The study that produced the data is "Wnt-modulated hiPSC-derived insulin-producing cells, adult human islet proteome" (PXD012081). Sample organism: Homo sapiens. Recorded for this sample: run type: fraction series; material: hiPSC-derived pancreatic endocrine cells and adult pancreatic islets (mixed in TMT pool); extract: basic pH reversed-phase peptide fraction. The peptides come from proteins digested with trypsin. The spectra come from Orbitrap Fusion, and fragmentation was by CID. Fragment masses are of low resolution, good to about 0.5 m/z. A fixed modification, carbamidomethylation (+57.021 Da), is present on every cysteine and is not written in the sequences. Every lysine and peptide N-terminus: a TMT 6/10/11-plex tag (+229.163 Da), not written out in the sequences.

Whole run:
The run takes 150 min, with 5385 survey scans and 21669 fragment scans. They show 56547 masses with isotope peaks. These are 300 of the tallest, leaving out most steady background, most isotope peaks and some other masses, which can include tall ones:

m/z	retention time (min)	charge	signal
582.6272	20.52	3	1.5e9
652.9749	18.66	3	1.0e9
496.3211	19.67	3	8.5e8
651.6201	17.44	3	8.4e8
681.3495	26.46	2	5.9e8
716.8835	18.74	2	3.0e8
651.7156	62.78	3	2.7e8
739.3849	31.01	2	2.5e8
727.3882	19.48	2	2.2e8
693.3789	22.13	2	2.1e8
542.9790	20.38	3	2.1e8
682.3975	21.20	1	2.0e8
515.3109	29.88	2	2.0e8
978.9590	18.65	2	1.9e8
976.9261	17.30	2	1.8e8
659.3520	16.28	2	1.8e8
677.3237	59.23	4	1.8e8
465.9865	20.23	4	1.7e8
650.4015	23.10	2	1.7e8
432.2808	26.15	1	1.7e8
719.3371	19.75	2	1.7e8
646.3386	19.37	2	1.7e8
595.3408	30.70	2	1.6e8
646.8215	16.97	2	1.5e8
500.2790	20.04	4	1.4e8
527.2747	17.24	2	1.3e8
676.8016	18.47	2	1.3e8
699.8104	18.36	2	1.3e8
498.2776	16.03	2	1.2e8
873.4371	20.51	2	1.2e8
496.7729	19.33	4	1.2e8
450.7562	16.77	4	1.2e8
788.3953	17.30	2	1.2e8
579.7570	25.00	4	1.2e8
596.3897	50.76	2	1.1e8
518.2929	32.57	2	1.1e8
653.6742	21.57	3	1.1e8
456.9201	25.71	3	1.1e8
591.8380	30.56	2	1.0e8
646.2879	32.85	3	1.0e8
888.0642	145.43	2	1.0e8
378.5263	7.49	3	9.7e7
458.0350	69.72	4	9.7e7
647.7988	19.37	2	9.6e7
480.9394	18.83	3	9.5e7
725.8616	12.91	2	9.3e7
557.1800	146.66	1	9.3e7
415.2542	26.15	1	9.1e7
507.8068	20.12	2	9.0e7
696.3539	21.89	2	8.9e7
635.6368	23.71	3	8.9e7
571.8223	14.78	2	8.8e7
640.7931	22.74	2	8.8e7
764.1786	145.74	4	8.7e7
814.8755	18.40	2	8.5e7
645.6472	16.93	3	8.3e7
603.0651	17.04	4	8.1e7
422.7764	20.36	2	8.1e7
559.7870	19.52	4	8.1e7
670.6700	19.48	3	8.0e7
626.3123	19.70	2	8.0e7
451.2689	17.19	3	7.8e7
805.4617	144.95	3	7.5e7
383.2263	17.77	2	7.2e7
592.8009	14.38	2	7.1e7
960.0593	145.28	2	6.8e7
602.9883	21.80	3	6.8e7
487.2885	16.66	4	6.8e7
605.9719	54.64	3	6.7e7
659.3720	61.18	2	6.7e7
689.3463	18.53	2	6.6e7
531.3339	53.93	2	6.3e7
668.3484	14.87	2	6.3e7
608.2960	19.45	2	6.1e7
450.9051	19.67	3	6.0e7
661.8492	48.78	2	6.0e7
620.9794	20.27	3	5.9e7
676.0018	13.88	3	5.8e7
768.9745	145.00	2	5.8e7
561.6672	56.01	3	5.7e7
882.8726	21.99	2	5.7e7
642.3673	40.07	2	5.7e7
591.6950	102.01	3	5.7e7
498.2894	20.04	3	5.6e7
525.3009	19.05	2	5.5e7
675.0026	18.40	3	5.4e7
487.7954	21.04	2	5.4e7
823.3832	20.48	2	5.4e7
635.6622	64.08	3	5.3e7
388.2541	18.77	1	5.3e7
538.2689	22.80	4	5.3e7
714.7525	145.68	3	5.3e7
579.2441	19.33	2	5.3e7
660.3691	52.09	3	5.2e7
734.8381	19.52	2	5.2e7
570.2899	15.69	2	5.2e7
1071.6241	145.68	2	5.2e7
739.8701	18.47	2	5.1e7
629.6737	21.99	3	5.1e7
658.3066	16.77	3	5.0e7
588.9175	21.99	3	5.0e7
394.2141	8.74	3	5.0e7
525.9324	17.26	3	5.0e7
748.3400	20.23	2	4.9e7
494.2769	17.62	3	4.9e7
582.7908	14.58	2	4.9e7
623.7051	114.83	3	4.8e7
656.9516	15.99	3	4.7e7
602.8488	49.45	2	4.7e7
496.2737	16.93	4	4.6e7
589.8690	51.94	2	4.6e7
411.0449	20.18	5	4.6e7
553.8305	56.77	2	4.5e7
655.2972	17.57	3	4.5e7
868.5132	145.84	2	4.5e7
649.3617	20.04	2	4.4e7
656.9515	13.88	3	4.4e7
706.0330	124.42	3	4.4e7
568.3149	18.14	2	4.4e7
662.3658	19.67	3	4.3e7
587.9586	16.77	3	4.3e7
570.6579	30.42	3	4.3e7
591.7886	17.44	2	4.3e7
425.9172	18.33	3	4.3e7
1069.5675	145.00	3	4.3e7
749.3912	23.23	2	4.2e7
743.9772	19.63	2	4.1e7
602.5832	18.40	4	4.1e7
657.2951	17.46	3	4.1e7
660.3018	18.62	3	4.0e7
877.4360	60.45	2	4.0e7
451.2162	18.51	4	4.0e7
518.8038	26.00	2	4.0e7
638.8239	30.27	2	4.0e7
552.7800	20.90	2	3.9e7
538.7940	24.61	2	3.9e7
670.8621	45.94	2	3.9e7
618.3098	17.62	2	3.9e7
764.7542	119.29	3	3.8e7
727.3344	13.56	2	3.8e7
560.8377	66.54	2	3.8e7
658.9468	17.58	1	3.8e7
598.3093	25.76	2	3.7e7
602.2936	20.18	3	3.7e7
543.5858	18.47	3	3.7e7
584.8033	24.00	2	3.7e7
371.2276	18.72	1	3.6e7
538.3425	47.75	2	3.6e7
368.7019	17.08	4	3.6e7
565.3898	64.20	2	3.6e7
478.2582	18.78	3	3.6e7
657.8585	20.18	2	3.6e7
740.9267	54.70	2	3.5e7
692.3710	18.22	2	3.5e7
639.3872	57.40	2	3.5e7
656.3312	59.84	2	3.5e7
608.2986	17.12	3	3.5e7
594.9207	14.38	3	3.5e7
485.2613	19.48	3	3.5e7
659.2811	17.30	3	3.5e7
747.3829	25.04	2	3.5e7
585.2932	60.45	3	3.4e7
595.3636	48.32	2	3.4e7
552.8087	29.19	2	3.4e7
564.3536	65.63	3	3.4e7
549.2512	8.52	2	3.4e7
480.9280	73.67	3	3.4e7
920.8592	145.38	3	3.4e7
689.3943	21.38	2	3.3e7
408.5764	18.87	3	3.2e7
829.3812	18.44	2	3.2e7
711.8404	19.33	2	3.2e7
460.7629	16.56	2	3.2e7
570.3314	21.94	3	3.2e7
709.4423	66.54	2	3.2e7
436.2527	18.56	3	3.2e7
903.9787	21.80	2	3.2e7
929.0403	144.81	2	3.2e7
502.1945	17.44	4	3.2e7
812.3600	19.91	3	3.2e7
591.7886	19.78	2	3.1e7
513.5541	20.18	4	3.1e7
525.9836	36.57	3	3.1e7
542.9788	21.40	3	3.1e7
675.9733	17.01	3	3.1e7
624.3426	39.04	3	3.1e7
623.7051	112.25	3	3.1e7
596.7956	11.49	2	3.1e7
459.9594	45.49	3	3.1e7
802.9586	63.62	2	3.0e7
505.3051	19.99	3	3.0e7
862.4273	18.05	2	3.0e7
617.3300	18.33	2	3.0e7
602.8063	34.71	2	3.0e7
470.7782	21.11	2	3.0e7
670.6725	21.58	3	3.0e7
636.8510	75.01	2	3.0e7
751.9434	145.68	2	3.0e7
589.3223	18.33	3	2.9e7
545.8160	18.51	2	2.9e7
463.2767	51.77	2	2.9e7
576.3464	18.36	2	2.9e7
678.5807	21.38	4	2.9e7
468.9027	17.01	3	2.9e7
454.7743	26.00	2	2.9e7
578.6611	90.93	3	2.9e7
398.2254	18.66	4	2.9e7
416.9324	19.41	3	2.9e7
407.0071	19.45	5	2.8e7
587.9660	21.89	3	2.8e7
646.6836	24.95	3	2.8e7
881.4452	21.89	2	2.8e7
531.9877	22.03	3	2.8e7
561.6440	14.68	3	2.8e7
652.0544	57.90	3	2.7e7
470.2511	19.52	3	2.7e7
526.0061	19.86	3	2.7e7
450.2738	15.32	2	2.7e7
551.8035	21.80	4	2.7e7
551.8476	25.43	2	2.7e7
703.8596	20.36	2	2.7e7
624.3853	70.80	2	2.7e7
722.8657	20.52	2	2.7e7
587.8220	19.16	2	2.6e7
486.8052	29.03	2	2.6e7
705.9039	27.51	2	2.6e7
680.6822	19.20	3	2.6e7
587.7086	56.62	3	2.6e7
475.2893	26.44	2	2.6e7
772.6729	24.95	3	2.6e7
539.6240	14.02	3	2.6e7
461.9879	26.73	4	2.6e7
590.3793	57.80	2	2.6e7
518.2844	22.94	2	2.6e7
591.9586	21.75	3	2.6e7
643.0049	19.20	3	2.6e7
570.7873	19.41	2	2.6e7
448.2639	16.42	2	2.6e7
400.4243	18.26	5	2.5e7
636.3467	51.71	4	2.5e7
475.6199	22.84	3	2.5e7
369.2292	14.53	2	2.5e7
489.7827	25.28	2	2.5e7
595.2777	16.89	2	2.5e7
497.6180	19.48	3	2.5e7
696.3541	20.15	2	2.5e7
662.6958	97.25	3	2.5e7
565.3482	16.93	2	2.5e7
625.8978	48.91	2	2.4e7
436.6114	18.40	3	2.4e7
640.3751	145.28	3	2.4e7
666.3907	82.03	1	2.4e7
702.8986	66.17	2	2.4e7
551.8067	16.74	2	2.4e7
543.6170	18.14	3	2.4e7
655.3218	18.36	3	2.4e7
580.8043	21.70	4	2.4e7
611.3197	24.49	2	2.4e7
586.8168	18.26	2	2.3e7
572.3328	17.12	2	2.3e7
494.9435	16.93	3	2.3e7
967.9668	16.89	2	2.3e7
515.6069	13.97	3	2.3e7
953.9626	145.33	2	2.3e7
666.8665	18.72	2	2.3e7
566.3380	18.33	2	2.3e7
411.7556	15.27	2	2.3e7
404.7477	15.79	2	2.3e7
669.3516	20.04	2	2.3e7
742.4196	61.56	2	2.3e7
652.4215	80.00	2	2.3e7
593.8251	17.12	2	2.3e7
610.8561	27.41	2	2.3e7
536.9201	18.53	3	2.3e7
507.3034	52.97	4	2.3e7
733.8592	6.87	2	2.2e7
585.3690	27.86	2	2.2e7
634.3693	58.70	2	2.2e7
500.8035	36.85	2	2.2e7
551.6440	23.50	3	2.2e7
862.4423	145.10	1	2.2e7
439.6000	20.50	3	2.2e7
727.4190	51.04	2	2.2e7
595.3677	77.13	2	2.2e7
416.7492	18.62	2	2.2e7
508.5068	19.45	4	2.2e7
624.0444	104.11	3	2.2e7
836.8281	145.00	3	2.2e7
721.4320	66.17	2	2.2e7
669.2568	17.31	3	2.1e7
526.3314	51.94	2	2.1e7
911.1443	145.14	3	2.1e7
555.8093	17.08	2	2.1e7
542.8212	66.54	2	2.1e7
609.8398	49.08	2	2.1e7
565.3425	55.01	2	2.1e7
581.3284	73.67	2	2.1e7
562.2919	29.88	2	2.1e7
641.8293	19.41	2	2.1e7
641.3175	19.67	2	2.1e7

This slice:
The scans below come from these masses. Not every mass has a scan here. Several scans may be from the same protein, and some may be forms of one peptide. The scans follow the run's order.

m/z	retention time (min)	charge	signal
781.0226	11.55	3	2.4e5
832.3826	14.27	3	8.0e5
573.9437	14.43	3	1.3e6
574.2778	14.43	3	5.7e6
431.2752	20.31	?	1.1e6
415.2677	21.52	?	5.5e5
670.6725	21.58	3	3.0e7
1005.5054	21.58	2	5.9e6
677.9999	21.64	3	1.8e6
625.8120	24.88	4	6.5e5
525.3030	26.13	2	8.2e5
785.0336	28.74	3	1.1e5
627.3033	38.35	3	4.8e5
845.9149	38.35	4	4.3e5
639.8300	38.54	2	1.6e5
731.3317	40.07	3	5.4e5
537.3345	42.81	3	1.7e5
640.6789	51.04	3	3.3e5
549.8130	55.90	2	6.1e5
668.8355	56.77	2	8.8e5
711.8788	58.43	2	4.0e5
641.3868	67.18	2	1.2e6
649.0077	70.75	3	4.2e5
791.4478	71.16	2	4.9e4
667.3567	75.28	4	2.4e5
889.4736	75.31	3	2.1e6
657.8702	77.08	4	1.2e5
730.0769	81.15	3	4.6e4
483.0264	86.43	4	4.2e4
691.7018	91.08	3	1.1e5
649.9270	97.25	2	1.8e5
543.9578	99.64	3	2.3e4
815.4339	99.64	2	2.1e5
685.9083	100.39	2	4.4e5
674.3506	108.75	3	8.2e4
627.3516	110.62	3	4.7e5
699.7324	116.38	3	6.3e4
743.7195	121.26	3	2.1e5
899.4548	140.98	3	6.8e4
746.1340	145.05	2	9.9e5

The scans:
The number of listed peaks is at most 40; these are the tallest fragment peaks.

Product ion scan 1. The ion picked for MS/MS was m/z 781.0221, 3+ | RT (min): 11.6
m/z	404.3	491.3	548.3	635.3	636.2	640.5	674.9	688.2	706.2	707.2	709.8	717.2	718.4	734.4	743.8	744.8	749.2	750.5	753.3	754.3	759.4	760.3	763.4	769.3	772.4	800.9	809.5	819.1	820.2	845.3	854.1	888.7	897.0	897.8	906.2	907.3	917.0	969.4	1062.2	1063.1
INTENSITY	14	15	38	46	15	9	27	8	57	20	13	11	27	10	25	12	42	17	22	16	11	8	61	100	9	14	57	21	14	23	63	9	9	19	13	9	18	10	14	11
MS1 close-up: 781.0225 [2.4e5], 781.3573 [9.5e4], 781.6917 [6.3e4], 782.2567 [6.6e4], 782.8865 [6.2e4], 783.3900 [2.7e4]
Putative IDs:
* M[Oxidation]AEEGGGGQGDGGSSLASGSTQR | high
Fragment ions:
404.3  y3 +TQR
491.3  y4 +S
548.3  y5 +G
635.3  y6 +S
906.2  y9 +SLA
640.5  y14^2
763.4  b5
1062.2  b9
674.9  b13^2
718.4  b14^2 +S
854.1  b17^2 +SLA
897.8  b18^2 +S
969.4  b20^2 +GS
917.0  b19-H2O^2
688.2  b4-H2O or y7-H2O
706.2  y7 or b4
809.5  b16-H2O^2 or y19-H2O^2
636.2  y6 iso1
907.3  y9 iso1
1063.1  b9 iso1

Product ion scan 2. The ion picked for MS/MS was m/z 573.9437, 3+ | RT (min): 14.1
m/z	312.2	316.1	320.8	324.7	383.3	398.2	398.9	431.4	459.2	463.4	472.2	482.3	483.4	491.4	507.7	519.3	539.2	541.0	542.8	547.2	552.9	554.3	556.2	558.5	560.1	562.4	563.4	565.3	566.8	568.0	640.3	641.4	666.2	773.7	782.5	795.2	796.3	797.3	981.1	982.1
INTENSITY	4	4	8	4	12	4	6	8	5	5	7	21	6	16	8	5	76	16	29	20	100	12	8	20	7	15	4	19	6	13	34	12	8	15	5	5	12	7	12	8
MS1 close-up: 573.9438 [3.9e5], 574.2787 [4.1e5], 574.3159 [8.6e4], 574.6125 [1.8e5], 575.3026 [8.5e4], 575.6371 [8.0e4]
Putative IDs:
* DSSM[Oxidation]EEGVSAVAHR | very high
Fragment ions:
312.2  y2 +HR
383.3  y3 +A
552.9  y5 +AV
640.3  y6 +S
320.8  y6^2
796.3  y8 +GV
398.9  y8^2
463.4  y9^2 +E
459.2  y13^3
666.2  b4
795.2  b5 +E
491.4  b7^2 +EG
541.0  b8^2 +V
773.7  b13^2
482.3  y4 or b7-H2O^2
568.0  prec-H2O^3
641.4  y6 iso1
797.3  y8 iso1

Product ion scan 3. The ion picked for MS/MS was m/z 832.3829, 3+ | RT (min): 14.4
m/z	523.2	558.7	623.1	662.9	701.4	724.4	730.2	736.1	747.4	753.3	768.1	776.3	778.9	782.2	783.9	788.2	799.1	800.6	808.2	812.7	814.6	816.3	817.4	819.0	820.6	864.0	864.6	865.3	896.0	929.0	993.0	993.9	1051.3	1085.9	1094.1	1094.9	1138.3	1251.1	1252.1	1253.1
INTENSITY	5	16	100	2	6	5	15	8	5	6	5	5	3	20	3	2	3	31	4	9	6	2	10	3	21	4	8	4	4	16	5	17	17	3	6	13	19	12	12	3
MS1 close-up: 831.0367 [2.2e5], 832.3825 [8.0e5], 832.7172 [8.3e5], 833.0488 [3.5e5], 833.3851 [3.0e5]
Putative IDs:
* AKEQEAEPEEQEEDSSSD | very high
Fragment ions:
768.1  y7
558.7  b6^2
623.1  b7^2 +E
736.1  b9^2 +PE
800.6  b10^2 +E
864.6  b11^2 +Q
929.0  b12^2 +E
993.9  b13^2 +E
1051.3  b14^2 +D
1094.9  b15^2 +S
1138.3  b16^2 +S

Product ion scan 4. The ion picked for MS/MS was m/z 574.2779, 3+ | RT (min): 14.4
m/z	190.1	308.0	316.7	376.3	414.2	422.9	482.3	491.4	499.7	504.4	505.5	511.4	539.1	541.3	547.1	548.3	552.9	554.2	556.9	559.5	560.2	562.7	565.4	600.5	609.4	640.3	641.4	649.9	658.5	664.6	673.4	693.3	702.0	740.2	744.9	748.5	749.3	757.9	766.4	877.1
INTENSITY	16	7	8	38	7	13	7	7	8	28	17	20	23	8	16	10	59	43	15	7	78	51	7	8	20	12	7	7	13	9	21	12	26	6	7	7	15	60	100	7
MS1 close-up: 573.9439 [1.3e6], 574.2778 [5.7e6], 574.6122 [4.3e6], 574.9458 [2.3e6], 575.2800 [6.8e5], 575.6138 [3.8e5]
Putative IDs:
* DSSM[Oxidation]EEGVSAVAHR isolated at M+1 | low
Fragment ions:
482.3  y4
640.3  y6 +SA
414.2  b2-H2O
641.4  y6 iso1

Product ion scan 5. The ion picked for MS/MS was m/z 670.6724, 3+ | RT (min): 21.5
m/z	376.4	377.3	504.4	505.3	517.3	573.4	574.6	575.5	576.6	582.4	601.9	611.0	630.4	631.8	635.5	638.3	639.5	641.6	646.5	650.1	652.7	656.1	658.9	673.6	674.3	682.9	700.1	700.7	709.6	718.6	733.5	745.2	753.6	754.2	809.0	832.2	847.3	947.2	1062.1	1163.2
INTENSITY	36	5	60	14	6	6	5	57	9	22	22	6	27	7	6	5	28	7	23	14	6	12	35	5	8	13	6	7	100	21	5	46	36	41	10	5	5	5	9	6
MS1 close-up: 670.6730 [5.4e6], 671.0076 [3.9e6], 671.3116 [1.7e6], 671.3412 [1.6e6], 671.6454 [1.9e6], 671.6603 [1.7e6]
Putative IDs:
* SAEIDSDDTGGSAAQK | very high
Fragment ions:
376.4  y1 +K
504.4  y2 +Q
575.5  y3 +A
646.5  y4 +A
733.5  y5 +S
517.3  b3 +SAE
630.4  b4 +I
582.4  b9^2
611.0  b10^2 +G
639.5  b11^2 +G
682.9  b12^2 +S
718.6  b13^2 +A
754.2  b14^2 +A
573.4  b9-H2O^2
601.9  b10-H2O^2
709.6  b13-H2O^2
745.2  b14-H2O^2
809.0  b15-H2O^2
377.3  y1 iso1
505.3  y2 iso1
576.6  y3 iso1

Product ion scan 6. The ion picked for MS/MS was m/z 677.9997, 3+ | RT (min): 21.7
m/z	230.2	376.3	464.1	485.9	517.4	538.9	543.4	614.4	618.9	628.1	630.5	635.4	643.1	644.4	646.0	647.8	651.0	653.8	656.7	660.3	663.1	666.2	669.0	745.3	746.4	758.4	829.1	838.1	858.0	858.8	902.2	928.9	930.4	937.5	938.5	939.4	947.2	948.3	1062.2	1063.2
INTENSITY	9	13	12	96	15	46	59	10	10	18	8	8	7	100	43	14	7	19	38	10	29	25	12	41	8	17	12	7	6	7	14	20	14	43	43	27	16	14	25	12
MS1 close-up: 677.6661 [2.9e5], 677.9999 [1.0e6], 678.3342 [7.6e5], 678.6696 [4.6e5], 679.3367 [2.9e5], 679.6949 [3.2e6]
Putative IDs:
* SAEIDSDDTGGSAAQK + a sodium ion in place of a proton (+21.982 Da) (site open) | high
Fragment ions:
376.3  y1 +K
646.0  y4 +AAQ
543.4  y9^2
644.4  y11^2 +SD
758.4  y13^2 +ID
858.8  y15^2 +AE
745.3  b5
947.2  b7 +SD
829.1  b15^2
635.4  y11-H2O^2
746.4  b5 iso1

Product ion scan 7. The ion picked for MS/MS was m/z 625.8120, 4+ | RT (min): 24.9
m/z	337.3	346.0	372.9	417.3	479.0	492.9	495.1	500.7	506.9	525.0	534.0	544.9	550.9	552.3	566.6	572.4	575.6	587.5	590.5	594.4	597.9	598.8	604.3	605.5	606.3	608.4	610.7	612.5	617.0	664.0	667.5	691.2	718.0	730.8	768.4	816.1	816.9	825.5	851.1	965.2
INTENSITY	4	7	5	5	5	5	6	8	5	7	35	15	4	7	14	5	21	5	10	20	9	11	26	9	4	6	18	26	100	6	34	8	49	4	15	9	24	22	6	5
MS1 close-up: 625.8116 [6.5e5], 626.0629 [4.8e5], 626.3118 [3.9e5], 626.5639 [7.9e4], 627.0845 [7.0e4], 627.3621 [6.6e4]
Putative IDs:
* GSTESCNTTTEDEDLKVR | very high
Fragment ions:
372.9  y4^2
495.1  y6^2 +ED
552.3  y7^2 +D
617.0  y8^2 +E
667.5  y9^2 +T
718.0  y10^2 +T
768.4  y11^2 +T
825.5  y12^2 +N
604.3  b4
691.2  b5 +S
965.2  b7 +CN
534.0  b8^2 +T

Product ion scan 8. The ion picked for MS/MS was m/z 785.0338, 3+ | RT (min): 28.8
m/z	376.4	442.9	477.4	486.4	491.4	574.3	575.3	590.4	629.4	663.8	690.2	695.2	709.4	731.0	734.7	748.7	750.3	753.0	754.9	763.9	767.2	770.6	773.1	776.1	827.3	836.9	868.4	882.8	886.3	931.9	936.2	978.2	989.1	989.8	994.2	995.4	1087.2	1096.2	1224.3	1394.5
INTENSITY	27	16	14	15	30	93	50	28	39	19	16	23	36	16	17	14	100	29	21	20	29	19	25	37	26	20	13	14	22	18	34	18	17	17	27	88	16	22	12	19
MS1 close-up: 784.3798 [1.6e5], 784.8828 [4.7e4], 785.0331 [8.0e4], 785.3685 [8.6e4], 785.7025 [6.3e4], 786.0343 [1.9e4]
Putative IDs:
* ATQCHGSTGQCWCVDK | very high
Fragment ions:
376.4  y1 +K
491.4  y2 +D
590.4  y3 +V
750.3  y4 +C
936.2  y5 +W
1096.2  y6 +C
1224.3  y7 +Q
763.9  y11^2
690.2  b4
827.3  b5 +H
442.9  b6^2 +G
486.4  b7^2 +S
629.4  b10^2 +TGQ
709.4  b11^2 +C
882.8  b13^2 +WC
931.9  b14^2 +V
989.8  b15^2 +D
754.9  y11-H2O^2

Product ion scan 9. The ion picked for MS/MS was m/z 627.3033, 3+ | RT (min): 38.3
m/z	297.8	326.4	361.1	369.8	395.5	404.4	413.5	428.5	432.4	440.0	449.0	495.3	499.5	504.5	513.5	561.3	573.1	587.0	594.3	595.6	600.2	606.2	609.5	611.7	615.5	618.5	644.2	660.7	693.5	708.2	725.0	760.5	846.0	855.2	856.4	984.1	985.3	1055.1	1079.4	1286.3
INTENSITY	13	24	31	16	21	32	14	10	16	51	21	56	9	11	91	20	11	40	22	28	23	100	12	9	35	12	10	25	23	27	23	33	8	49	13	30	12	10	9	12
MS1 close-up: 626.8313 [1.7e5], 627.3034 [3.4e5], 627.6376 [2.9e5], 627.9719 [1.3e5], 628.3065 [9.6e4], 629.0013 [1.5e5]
Putative IDs:
* QHVGSSAEFM[Oxidation]EAWR | very high
Fragment ions:
361.1  y2 +WR
432.4  y3 +A
561.3  y4 +E
708.2  y5 +M[Oxidation]
855.2  y6 +F
984.1  y7 +E
615.5  y10^2 +SSA
1286.3  y11 +G
644.2  y11^2
693.5  y12^2 +V
495.3  b2 +QH
594.3  b3 +V
297.8  b3^2
326.4  b4^2 +G
369.8  b5^2 +S
413.5  b6^2 +S
449.0  b7^2 +A
513.5  b8^2 +E
587.0  b9^2 +F
660.7  b10^2 +M[Oxidation]
725.0  b11^2 +E
760.5  b12^2 +A
440.0  b7-H2O^2
504.5  b8-H2O^2
856.4  y6 iso1
985.3  y7 iso1

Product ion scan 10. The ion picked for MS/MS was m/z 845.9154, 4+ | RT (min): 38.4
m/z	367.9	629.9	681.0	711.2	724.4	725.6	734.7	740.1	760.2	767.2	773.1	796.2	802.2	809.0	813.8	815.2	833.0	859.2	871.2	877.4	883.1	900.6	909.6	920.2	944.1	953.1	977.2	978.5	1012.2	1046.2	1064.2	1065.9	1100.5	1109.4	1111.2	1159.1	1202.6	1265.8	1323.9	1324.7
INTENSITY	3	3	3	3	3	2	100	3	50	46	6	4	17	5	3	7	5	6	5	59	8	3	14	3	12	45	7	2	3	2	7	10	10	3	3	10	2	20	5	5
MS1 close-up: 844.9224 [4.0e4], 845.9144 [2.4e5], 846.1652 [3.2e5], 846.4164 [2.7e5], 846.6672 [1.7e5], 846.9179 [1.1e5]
Putative IDs:
* EDKSPSEESAPTTSPESVSGSVPSSGSSGR | high
Fragment ions:
920.2  y10
977.2  y11 +G
1064.2  y12 +S
724.4  b9^2
760.2  b10^2 +A
909.6  b13^2 +PTT
953.1  b14^2 +S
1065.9  b16^2 +PE
1109.4  b17^2 +S
1159.1  b18^2 +V
1202.6  b19^2 +S
1323.9  b22^2 +GSV
815.2  y9-H2O
1046.2  y12-H2O
1100.5  b17-H2O^2
1265.8  b21-H2O^2 or b21-NH3^2

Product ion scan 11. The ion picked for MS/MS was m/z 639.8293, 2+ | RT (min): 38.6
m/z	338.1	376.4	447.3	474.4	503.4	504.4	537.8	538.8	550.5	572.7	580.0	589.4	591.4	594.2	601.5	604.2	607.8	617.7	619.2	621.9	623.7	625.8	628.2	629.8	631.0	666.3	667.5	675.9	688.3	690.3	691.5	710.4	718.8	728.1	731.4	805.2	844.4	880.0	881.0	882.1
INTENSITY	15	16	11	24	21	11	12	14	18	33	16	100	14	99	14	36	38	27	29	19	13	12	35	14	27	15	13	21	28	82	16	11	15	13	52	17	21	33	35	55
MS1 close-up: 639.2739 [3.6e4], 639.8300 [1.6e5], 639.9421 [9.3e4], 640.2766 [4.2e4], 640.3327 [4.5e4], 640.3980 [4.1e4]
Putative IDs:
* EDDVPFTAR | high
Fragment ions:
591.4  y5
690.3  y6 +V
805.2  y7 +D
474.4  b2 +ED
589.4  b3 +D
688.3  b4 +V
631.0  prec-H2O^2
691.5  y6 iso1

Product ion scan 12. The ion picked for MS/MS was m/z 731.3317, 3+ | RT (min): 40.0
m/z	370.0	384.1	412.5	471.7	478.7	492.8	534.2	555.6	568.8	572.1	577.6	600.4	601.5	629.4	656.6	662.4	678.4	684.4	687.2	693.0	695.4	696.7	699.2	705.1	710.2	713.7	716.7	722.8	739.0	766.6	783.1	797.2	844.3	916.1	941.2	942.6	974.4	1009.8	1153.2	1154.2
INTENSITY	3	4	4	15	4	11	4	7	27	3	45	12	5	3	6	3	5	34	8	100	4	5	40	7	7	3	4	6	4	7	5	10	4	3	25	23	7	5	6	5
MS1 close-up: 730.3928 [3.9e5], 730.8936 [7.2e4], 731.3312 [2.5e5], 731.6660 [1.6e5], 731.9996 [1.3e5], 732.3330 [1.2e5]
Putative IDs:
* EVGGGHGCTS[Phospho]PPFPQEAR | high
* EVGGGHGCT[Phospho]SPPFPQEAR | very low
Localization is not certain.
Fragment ions, taking the likeliest candidate:
600.4  y5
941.2  y8 +PPF
471.7  y8^2
713.7  y12^2
629.4  b5
766.6  b6 +H
412.5  b7^2 +G
797.2  b13^2
577.6  b10-H3PO4^2
699.2  prec-H3PO4^3
601.5  y5 iso1

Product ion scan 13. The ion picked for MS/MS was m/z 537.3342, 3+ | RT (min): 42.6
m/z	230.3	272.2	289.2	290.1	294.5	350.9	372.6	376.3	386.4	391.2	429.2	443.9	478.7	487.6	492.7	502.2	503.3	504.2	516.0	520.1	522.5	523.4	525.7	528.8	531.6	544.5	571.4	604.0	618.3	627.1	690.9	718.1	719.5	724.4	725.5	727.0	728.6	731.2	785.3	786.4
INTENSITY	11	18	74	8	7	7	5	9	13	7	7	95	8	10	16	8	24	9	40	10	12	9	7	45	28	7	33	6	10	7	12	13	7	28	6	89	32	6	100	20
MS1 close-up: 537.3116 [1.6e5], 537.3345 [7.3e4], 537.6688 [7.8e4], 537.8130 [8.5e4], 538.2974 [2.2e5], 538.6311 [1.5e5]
Putative IDs:
* KLADSNFK | very high
Fragment ions:
376.3  y1 +K
724.4  y4 +SNF
294.5  b1^2 +K
350.9  b2^2 +L
386.4  b3^2 +A
443.9  b4^2 +D
487.6  b5^2 +S
544.5  b6^2 +N
618.3  b7^2 +F
503.3  y7-H2O^2
531.6  prec-H2O^3
725.5  y4 iso1

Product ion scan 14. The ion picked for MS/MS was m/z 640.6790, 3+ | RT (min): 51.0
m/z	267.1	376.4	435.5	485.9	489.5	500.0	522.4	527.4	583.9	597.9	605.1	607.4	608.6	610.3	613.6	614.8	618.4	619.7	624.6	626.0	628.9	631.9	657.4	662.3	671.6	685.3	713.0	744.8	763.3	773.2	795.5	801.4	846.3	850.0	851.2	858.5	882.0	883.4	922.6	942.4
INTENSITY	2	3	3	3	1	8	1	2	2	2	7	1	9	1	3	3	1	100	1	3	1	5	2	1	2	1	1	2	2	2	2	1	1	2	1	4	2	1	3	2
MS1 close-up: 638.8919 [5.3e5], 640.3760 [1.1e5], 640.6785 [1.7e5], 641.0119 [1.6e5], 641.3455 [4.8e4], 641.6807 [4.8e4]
Putative IDs:
* TPVRGEEPVFM[Oxidation]VTGR | high
Fragment ions:
922.6  y8
619.7  y11^2 +GEE
435.5  b6^2
500.0  b7^2 +E

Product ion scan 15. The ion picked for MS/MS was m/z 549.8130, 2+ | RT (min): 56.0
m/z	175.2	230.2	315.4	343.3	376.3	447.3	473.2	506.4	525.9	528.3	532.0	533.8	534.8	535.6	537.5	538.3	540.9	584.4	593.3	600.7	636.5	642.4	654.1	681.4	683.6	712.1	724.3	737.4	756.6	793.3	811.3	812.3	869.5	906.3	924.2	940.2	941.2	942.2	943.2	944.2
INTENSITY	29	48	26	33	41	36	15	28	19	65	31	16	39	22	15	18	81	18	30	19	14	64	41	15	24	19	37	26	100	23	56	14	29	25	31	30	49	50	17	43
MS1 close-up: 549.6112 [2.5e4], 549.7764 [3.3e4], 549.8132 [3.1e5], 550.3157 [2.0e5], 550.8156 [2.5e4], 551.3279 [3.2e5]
Putative IDs:
* IYSMSLR | very high
Fragment ions:
175.2  y1 +R
756.6  y6
343.3  b1 +I
724.3  b4 +YSM
811.3  b5 +S
793.3  b5-H2O
315.4  a1
506.4  b2 or y4
593.3  y5 or b3
540.9  prec-H2O^2
812.3  b5 iso1

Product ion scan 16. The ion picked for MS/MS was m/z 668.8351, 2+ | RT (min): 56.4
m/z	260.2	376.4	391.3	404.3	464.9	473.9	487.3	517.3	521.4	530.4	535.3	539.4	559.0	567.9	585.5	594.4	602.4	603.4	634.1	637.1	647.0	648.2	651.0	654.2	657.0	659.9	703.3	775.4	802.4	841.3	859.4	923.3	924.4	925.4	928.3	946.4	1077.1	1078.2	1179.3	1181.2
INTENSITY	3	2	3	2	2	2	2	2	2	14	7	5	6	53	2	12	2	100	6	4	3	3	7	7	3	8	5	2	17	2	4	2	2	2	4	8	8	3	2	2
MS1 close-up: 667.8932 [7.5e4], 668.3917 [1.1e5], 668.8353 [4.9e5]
Putative IDs: unidentified

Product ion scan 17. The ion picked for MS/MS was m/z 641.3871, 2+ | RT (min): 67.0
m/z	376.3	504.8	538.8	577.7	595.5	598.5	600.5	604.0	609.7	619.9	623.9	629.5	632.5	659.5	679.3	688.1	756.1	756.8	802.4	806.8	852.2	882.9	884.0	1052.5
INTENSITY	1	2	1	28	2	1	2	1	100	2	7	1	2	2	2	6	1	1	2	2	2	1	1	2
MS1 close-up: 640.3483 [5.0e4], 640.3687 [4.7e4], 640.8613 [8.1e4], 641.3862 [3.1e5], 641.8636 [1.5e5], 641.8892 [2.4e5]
Putative IDs:
* M[Oxidation]VM[Oxidation]LGLK | high
Fragment ions:
806.8  y5

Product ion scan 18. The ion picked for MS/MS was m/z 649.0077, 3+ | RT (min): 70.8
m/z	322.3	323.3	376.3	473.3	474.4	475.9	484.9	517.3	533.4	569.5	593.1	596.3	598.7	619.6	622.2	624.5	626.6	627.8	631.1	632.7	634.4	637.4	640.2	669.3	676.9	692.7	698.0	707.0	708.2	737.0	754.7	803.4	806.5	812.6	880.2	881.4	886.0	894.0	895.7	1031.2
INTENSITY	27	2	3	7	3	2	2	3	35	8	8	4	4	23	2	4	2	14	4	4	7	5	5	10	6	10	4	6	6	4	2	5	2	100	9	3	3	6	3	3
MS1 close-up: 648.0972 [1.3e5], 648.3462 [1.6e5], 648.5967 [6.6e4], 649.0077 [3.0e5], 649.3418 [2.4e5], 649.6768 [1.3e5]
Putative IDs:
* TFDKN[Deamidated]GDGTIDFR | very high
Fragment ions:
322.3  y2 +FR
880.2  y8
676.9  y10^2 +KN[Deamidated]
593.1  b3 +TFD
533.4  b5^2 +KN[Deamidated]
619.6  b7^2 +GD
812.6  b11^2
886.0  b12^2 +F
881.4  y8 iso1

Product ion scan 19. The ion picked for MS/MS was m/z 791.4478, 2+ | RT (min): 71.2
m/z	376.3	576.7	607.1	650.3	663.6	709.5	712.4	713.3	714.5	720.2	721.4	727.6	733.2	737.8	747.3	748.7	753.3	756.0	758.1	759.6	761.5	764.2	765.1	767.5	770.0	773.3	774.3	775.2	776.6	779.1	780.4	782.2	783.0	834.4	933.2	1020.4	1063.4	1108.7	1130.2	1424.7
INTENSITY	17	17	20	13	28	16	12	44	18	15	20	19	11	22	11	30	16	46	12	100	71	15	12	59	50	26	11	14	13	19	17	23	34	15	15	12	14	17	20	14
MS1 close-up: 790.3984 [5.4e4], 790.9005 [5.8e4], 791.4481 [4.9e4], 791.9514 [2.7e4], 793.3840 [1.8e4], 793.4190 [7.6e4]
Putative IDs:
* SEFQLGESVK | high
Fragment ions:
376.3  y1 +K
748.7  y5
721.4  b4
834.4  b5 +L
1020.4  b7 +GE

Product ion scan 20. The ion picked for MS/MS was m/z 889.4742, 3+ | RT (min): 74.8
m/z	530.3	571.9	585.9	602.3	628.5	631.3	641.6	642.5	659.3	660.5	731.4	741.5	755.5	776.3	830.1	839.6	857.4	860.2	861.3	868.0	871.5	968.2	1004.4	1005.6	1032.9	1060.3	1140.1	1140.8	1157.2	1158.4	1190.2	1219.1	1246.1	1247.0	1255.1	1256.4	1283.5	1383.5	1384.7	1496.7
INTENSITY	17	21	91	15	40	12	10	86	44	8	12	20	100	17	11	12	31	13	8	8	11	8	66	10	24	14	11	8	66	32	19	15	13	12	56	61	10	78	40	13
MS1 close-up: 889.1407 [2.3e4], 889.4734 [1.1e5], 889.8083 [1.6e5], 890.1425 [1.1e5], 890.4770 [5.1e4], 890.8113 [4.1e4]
Putative IDs:
* GGGEEPGKLPEPAEEESQVLR | very high
Fragment ions:
602.3  y5
731.4  y6 +E
860.2  y7 +E
1383.5  y12
1496.7  y13 +L
1004.4  y16^2 +PGK
530.3  b4
659.3  b5 +E
585.9  b8^2 +PGK
1283.5  b9 +L
642.5  b9^2
755.5  b11^2 +PE
839.6  b13^2 +PA
1032.9  b16^2 +EEE
1140.8  b18^2 +SQ
1190.2  b19^2 +V
631.3  a5
1060.3  y9 or y17-H2O^2
861.3  y7 iso1
1384.7  y12 iso1

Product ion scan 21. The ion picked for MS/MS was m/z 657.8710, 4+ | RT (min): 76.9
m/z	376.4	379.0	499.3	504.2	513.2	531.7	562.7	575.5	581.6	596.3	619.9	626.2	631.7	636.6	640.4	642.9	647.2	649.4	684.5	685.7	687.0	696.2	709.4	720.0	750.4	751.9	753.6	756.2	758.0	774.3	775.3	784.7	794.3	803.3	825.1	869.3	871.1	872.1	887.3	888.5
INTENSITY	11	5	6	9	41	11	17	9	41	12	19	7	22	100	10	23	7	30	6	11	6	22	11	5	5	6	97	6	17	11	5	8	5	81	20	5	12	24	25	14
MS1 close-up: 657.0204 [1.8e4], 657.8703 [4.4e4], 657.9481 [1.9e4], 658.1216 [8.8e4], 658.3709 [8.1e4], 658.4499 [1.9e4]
Putative IDs:
* QPAFTIHVDEAEKEAQK | very high
Fragment ions:
376.4  y1 +K
504.2  y2 +Q
753.6  y9^2
803.3  y10^2 +V
581.6  y11^3 +H
758.0  y16^3
774.3  b5
887.3  b6 +I
513.2  b7^2 +H
562.7  b8^2 +V
619.9  b9^2 +D
684.5  b10^2 +E
720.0  b11^2 +A
756.2  b5-H2O
869.3  b6-H2O
575.5  y3 or y11-H2O^3
775.3  b5 iso1

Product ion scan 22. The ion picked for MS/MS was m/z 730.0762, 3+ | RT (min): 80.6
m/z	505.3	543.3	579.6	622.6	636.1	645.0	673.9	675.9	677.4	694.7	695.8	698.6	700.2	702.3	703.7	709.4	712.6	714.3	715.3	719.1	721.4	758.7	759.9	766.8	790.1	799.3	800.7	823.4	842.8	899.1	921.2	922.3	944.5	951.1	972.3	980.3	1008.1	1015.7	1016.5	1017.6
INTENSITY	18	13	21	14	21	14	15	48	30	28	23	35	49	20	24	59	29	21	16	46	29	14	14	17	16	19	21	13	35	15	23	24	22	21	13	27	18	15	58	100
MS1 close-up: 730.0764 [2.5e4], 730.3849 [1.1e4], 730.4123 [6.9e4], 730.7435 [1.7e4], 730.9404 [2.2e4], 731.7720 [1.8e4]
Putative IDs:
* ALEQEKLQGVECGLR | moderate
Fragment ions:
505.3  y4
823.4  y12^2
944.5  y14^2 +LE
543.3  b3 +ALE
579.6  b6^2 +QEK
636.1  b7^2 +L
700.2  b8^2 +Q
842.8  b11^2 +GVE
951.1  b13^2 +CG

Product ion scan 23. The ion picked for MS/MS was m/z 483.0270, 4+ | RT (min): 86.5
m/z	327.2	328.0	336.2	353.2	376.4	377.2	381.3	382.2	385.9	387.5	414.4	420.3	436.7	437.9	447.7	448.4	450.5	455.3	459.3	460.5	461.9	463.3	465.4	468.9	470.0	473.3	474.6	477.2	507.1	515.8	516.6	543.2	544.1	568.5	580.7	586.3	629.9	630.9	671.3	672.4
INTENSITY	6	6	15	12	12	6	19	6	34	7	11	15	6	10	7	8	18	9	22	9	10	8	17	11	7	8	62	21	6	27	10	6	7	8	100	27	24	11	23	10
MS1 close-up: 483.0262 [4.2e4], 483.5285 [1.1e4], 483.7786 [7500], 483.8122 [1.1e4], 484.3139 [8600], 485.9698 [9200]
Putative IDs:
* IAEQVEIFHQEK | very high
Fragment ions:
376.4  y1 +K
515.8  y6^2
629.9  y8^2 +VE
414.4  b2 +IA
450.5  b6^2
385.9  y4^2 or b5^2
580.7  b8^2 or y7^2

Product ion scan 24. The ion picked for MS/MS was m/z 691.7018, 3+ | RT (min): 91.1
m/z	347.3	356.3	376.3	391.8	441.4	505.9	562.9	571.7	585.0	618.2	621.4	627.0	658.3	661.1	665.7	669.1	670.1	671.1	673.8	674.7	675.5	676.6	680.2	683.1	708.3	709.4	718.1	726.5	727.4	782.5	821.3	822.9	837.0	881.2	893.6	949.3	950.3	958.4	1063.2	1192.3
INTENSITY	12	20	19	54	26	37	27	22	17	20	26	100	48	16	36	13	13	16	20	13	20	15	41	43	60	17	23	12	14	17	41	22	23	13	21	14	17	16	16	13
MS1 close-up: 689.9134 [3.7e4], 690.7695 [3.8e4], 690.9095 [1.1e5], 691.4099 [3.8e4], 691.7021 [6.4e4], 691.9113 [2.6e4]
Putative IDs:
* ADHSAAVENQLSGYLLR | very high
Fragment ions:
621.4  y5
708.3  y6 +S
821.3  y7 +L
949.3  y8 +Q
356.3  b5^2
782.5  b6 +A
391.8  b6^2
441.4  b7^2 +V
505.9  b8^2 +E
562.9  b9^2 +N
627.0  b10^2 +Q
683.1  b11^2 +L
727.4  b12^2 +S
837.0  b14^2 +GY
893.6  b15^2 +L
950.3  b16^2 +L
709.4  y6 iso1

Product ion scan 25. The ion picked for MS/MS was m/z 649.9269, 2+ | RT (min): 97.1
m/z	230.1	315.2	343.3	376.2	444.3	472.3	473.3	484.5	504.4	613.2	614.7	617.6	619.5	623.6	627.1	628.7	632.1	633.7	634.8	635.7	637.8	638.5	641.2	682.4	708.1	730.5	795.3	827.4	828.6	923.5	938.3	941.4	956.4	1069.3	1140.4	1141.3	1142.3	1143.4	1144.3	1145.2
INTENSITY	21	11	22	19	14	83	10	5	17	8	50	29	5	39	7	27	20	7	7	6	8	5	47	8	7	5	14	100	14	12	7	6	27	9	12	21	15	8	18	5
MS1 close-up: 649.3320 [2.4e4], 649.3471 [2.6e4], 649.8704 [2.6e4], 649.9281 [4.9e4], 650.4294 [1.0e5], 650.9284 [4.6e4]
Putative IDs:
* LEPLLQK | very high
Fragment ions:
376.2  y1 +K
504.4  y2 +Q
617.6  y3 +L
730.5  y4 +L
827.4  y5 +P
956.4  y6 +E
343.3  b1 +L
472.3  b2 +E
682.4  b4 +PL
795.3  b5 +L
923.5  b6 +Q
938.3  y6-H2O
315.2  a1
444.3  a2
641.2  prec-H2O^2
473.3  b2 iso1
828.6  y5 iso1

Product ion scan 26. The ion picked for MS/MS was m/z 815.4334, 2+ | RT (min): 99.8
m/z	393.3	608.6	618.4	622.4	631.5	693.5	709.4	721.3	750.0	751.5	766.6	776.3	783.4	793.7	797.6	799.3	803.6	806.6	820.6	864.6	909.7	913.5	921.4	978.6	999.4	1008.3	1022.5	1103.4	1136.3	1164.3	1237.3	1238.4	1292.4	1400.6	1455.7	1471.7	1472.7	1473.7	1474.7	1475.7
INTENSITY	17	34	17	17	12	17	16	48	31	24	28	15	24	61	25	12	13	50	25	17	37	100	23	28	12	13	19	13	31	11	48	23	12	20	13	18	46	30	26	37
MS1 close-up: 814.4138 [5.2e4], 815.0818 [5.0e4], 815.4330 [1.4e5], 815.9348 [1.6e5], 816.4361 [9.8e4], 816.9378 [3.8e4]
Putative IDs:
* YTNLVTGWQYR | very high
Fragment ions:
709.4  y5
909.7  y7 +VT
1022.5  y8 +L
1136.3  y9 +N
1237.3  y10 +T
393.3  b1 +Y
608.6  b3 +TN
721.3  b4 +L
820.6  b5 +V
921.4  b6 +T
978.6  b7 +G
1455.7  b10 +WQY
693.5  a4
806.6  prec-H2O^2
1238.4  y10 iso1

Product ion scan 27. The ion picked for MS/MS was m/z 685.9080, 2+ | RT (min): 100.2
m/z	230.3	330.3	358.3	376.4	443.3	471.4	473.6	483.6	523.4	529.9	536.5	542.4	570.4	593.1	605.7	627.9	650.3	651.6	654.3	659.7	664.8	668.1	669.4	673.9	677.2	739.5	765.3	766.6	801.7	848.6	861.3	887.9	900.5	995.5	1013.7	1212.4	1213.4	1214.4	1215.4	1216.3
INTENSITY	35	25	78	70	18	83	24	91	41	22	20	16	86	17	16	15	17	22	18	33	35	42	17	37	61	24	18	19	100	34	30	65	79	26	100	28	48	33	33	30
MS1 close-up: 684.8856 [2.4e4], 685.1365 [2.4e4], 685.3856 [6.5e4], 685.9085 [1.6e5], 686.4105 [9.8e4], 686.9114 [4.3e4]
Putative IDs:
* QLVDYFK | very high
Fragment ions:
376.4  y1 +K
523.4  y2 +F
900.5  y5 +VDY
1013.7  y6 +L
358.3  b1 +Q
471.4  b2 +L
570.4  b3 +V
848.6  b5 +DY
995.5  b6 +F
669.4  y3-NH3
330.3  a1
443.3  a2
542.4  a3
677.2  prec-H2O^2

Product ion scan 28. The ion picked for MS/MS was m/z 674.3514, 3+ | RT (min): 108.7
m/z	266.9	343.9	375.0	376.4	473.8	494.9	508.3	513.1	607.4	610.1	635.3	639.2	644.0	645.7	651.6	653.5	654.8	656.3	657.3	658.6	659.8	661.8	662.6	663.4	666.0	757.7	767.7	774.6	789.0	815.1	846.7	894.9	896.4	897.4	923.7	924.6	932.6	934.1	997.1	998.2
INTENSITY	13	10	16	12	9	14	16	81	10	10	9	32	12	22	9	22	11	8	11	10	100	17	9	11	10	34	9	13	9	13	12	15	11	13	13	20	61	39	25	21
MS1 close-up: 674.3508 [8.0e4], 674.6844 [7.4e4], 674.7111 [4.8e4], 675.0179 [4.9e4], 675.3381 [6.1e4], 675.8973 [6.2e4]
Putative IDs:
* YDVFQDFESEKR | very high
Fragment ions:
266.9  y2^2 +KR
513.1  y6^2
757.7  y10^2
815.1  y11^2 +D
508.3  b2 +YD
607.4  b3 +V

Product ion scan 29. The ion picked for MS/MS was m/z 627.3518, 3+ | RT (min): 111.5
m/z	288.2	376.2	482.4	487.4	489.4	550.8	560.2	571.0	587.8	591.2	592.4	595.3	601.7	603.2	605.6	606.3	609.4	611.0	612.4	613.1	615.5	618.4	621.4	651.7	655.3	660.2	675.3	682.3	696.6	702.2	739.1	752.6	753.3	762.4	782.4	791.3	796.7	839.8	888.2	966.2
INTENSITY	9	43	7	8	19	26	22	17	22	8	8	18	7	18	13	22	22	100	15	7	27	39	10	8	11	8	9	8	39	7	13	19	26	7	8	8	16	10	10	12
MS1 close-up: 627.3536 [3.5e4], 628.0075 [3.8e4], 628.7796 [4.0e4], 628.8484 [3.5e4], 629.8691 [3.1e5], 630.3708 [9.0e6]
Putative IDs:
* LMEVSVTESGEIK | very high
Fragment ions:
376.2  y1 +K
489.4  y2 +I
618.4  y3 +E
675.3  y4 +G
762.4  y5 +S
702.2  b4
560.2  b8^2
696.6  b11^2 +SGE
753.3  b12^2 +I
550.8  b8-H2O^2
603.2  b3 or b9^2
621.4  prec-H2O^3

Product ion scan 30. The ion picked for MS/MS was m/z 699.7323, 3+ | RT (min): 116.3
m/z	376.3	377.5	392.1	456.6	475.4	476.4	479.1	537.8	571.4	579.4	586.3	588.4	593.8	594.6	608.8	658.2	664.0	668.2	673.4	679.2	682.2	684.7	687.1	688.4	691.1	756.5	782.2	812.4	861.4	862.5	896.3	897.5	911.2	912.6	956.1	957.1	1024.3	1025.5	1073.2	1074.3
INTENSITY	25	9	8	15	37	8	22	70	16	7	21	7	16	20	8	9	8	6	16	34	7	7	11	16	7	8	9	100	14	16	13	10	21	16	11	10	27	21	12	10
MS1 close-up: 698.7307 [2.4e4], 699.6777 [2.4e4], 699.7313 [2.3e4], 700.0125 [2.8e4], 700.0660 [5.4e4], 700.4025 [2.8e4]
Putative IDs:
* EVQPVELPNCNLVK | very high
Fragment ions:
376.3  y1 +K
475.4  y2 +V
588.4  y3 +L
862.5  y5 +CN
537.8  y7^2 +PN
593.8  y8^2 +L
658.2  y9^2 +E
756.5  y11^2 +PV
586.3  b3 +EVQ
812.4  b12^2
571.4  y3-NH3
377.5  y1 iso1
476.4  y2 iso1

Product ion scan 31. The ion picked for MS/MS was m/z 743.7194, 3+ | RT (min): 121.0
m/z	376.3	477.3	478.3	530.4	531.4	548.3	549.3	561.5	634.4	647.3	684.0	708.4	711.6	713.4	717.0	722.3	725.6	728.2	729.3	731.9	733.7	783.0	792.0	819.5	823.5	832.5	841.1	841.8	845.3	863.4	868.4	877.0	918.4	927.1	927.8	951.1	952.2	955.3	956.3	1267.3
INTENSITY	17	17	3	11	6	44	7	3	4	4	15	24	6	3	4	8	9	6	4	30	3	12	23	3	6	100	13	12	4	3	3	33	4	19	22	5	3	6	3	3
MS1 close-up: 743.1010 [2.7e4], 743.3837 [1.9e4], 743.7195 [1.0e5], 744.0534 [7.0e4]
Putative IDs:
* GEN[Deamidated]SWFSTQVDTVATK | high
Fragment ions:
376.3  y1 +K
477.3  y2 +T
548.3  y3 +A
647.3  y4 +V
863.4  y6 +DT
713.4  y11^2
634.4  b9^2
684.0  b10^2 +V
792.0  b12^2 +DT
877.0  b14^2 +VA
927.8  b15^2 +T
530.4  y3-H2O
783.0  b12-H2O^2
832.5  b13-H2O^2
918.4  b15-H2O^2
841.1  y13-H2O^2 or b13^2
478.3  y2 iso1
549.3  y3 iso1

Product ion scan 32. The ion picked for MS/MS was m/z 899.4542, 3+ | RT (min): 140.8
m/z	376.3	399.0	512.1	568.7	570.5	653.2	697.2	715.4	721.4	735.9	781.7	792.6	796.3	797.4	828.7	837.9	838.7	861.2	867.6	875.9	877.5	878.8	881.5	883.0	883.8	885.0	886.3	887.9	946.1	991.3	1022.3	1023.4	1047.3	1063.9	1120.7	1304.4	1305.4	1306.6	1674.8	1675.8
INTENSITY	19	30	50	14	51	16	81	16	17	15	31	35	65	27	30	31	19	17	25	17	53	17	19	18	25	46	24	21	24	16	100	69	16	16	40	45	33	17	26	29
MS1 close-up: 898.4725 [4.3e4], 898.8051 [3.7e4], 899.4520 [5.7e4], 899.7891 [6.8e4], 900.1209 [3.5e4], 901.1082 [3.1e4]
Putative IDs:
* SLATLCDGPCPCLPEPEPPK | high
Fragment ions:
376.3  y1 +K
570.5  y3 +PP
796.3  y5 +PE
399.0  y5^2
1022.3  y7 +PE
512.1  y7^2
568.7  y8^2 +L
991.3  y15^2
715.4  b5
1047.3  b8 +CDG
1304.4  b10 +PC
653.2  b10^2
781.7  b12^2 +PC
1674.8  b13 +L
837.9  b13^2
886.3  b14^2 +P
1063.9  b17^2 +EPE
828.7  b13-H2O^2
877.5  b14-H2O^2
697.2  y10^2 or b5-H2O
797.4  y5 iso1
1023.4  y7 iso1
1305.4  b10 iso1
1675.8  b13 iso1

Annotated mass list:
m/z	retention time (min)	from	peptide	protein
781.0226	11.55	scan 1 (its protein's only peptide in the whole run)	M[Oxidation]AEEGGGGQGDGGSSLASGSTQR	FBXO28 (rests on one peptide)
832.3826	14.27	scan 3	AKEQEAEPEEQEEDSSSD	MFAP1
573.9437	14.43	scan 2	DSSM[Oxidation]EEGVSAVAHR	TCIRG1
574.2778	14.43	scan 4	DSSM[Oxidation]EEGVSAVAHR isolated at M+1 (only a guess)	TCIRG1, if the peptide is right
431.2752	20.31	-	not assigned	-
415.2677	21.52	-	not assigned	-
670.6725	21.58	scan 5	SAEIDSDDTGGSAAQK	KIF5B
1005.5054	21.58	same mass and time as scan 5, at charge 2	SAEIDSDDTGGSAAQK	KIF5B
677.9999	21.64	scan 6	SAEIDSDDTGGSAAQK, carrying a sodium ion in place of a proton (+21.982 Da) at an undetermined site	KIF5B
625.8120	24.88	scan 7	GSTESCNTTTEDEDLKVR	CAMK2G
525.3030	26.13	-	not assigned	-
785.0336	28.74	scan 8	ATQCHGSTGQCWCVDK	SPOCK1
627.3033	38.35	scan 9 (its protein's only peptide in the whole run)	QHVGSSAEFM[Oxidation]EAWR	CALB2 (rests on one peptide)
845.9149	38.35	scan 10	EDKSPSEESAPTTSPESVSGSVPSSGSSGR	RAD23A
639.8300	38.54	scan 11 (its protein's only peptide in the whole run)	EDDVPFTAR	NPRL3 (rests on one peptide)
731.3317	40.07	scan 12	EVGGGHGCTS[Phospho]PPFPQEAR (site uncertain)	LIN28B
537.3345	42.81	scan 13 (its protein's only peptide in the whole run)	KLADSNFK	PROM1 (rests on one peptide)
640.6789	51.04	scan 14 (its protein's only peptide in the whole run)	TPVRGEEPVFM[Oxidation]VTGR	MEX3A (rests on one peptide)
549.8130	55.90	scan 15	IYSMSLR	PHIP
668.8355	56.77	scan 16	not assigned	-
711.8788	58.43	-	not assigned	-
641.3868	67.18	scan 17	M[Oxidation]VM[Oxidation]LGLK	VARS1
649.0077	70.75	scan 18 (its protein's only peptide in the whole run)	TFDKN[Deamidated]GDGTIDFR	VSNL1 (or a close relative) (rests on one peptide)
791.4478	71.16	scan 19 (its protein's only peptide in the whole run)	SEFQLGESVK	GNA12 (rests on one peptide)
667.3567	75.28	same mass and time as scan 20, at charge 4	GGGEEPGKLPEPAEEESQVLR	LIN28B
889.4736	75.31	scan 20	GGGEEPGKLPEPAEEESQVLR	LIN28B
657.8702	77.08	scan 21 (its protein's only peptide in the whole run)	QPAFTIHVDEAEKEAQK	CCNA2 (rests on one peptide)
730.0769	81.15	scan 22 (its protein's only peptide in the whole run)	ALEQEKLQGVECGLR (uncertain)	DAPK3, if the peptide is right (rests on one peptide)
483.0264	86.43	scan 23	IAEQVEIFHQEK	CTNNA2
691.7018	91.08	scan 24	ADHSAAVENQLSGYLLR	FARP2
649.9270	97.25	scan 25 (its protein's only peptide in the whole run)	LEPLLQK	MOAP1 (or a close relative) (rests on one peptide)
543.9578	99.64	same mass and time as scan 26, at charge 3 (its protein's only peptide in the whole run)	YTNLVTGWQYR	OSBPL11 (rests on one peptide)
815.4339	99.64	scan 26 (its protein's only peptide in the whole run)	YTNLVTGWQYR	OSBPL11 (rests on one peptide)
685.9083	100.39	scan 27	QLVDYFK	FARP2
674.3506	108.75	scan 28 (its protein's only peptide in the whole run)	YDVFQDFESEKR	DYNC2LI1 (rests on one peptide)
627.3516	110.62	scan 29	LMEVSVTESGEIK	KDM3B
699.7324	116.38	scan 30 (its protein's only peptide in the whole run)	EVQPVELPNCNLVK	PON1 (rests on one peptide)
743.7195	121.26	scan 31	GEN[Deamidated]SWFSTQVDTVATK	SLC3A2
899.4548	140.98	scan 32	SLATLCDGPCPCLPEPEPPK	SPOCK1
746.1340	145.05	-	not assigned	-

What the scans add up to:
- Scans 8 and 32: 2 peptides of Testican-1 (SPOCK1, Q08629). These scans cover residues 171-190 and 345-360 of its 439 residues.
- Scans 12 and 20: 2 peptides of Protein lin-28 homolog B (LIN28B, Q6ZN17). These scans cover residues 9-29 and 194-211 of its 250 residues.
- Scans 24 and 27: 2 peptides of FERM, ARHGEF and pleckstrin domain-containing protein 2 (FARP2, O94887). These scans cover residues 350-356 and 922-938 of its 1054 residues.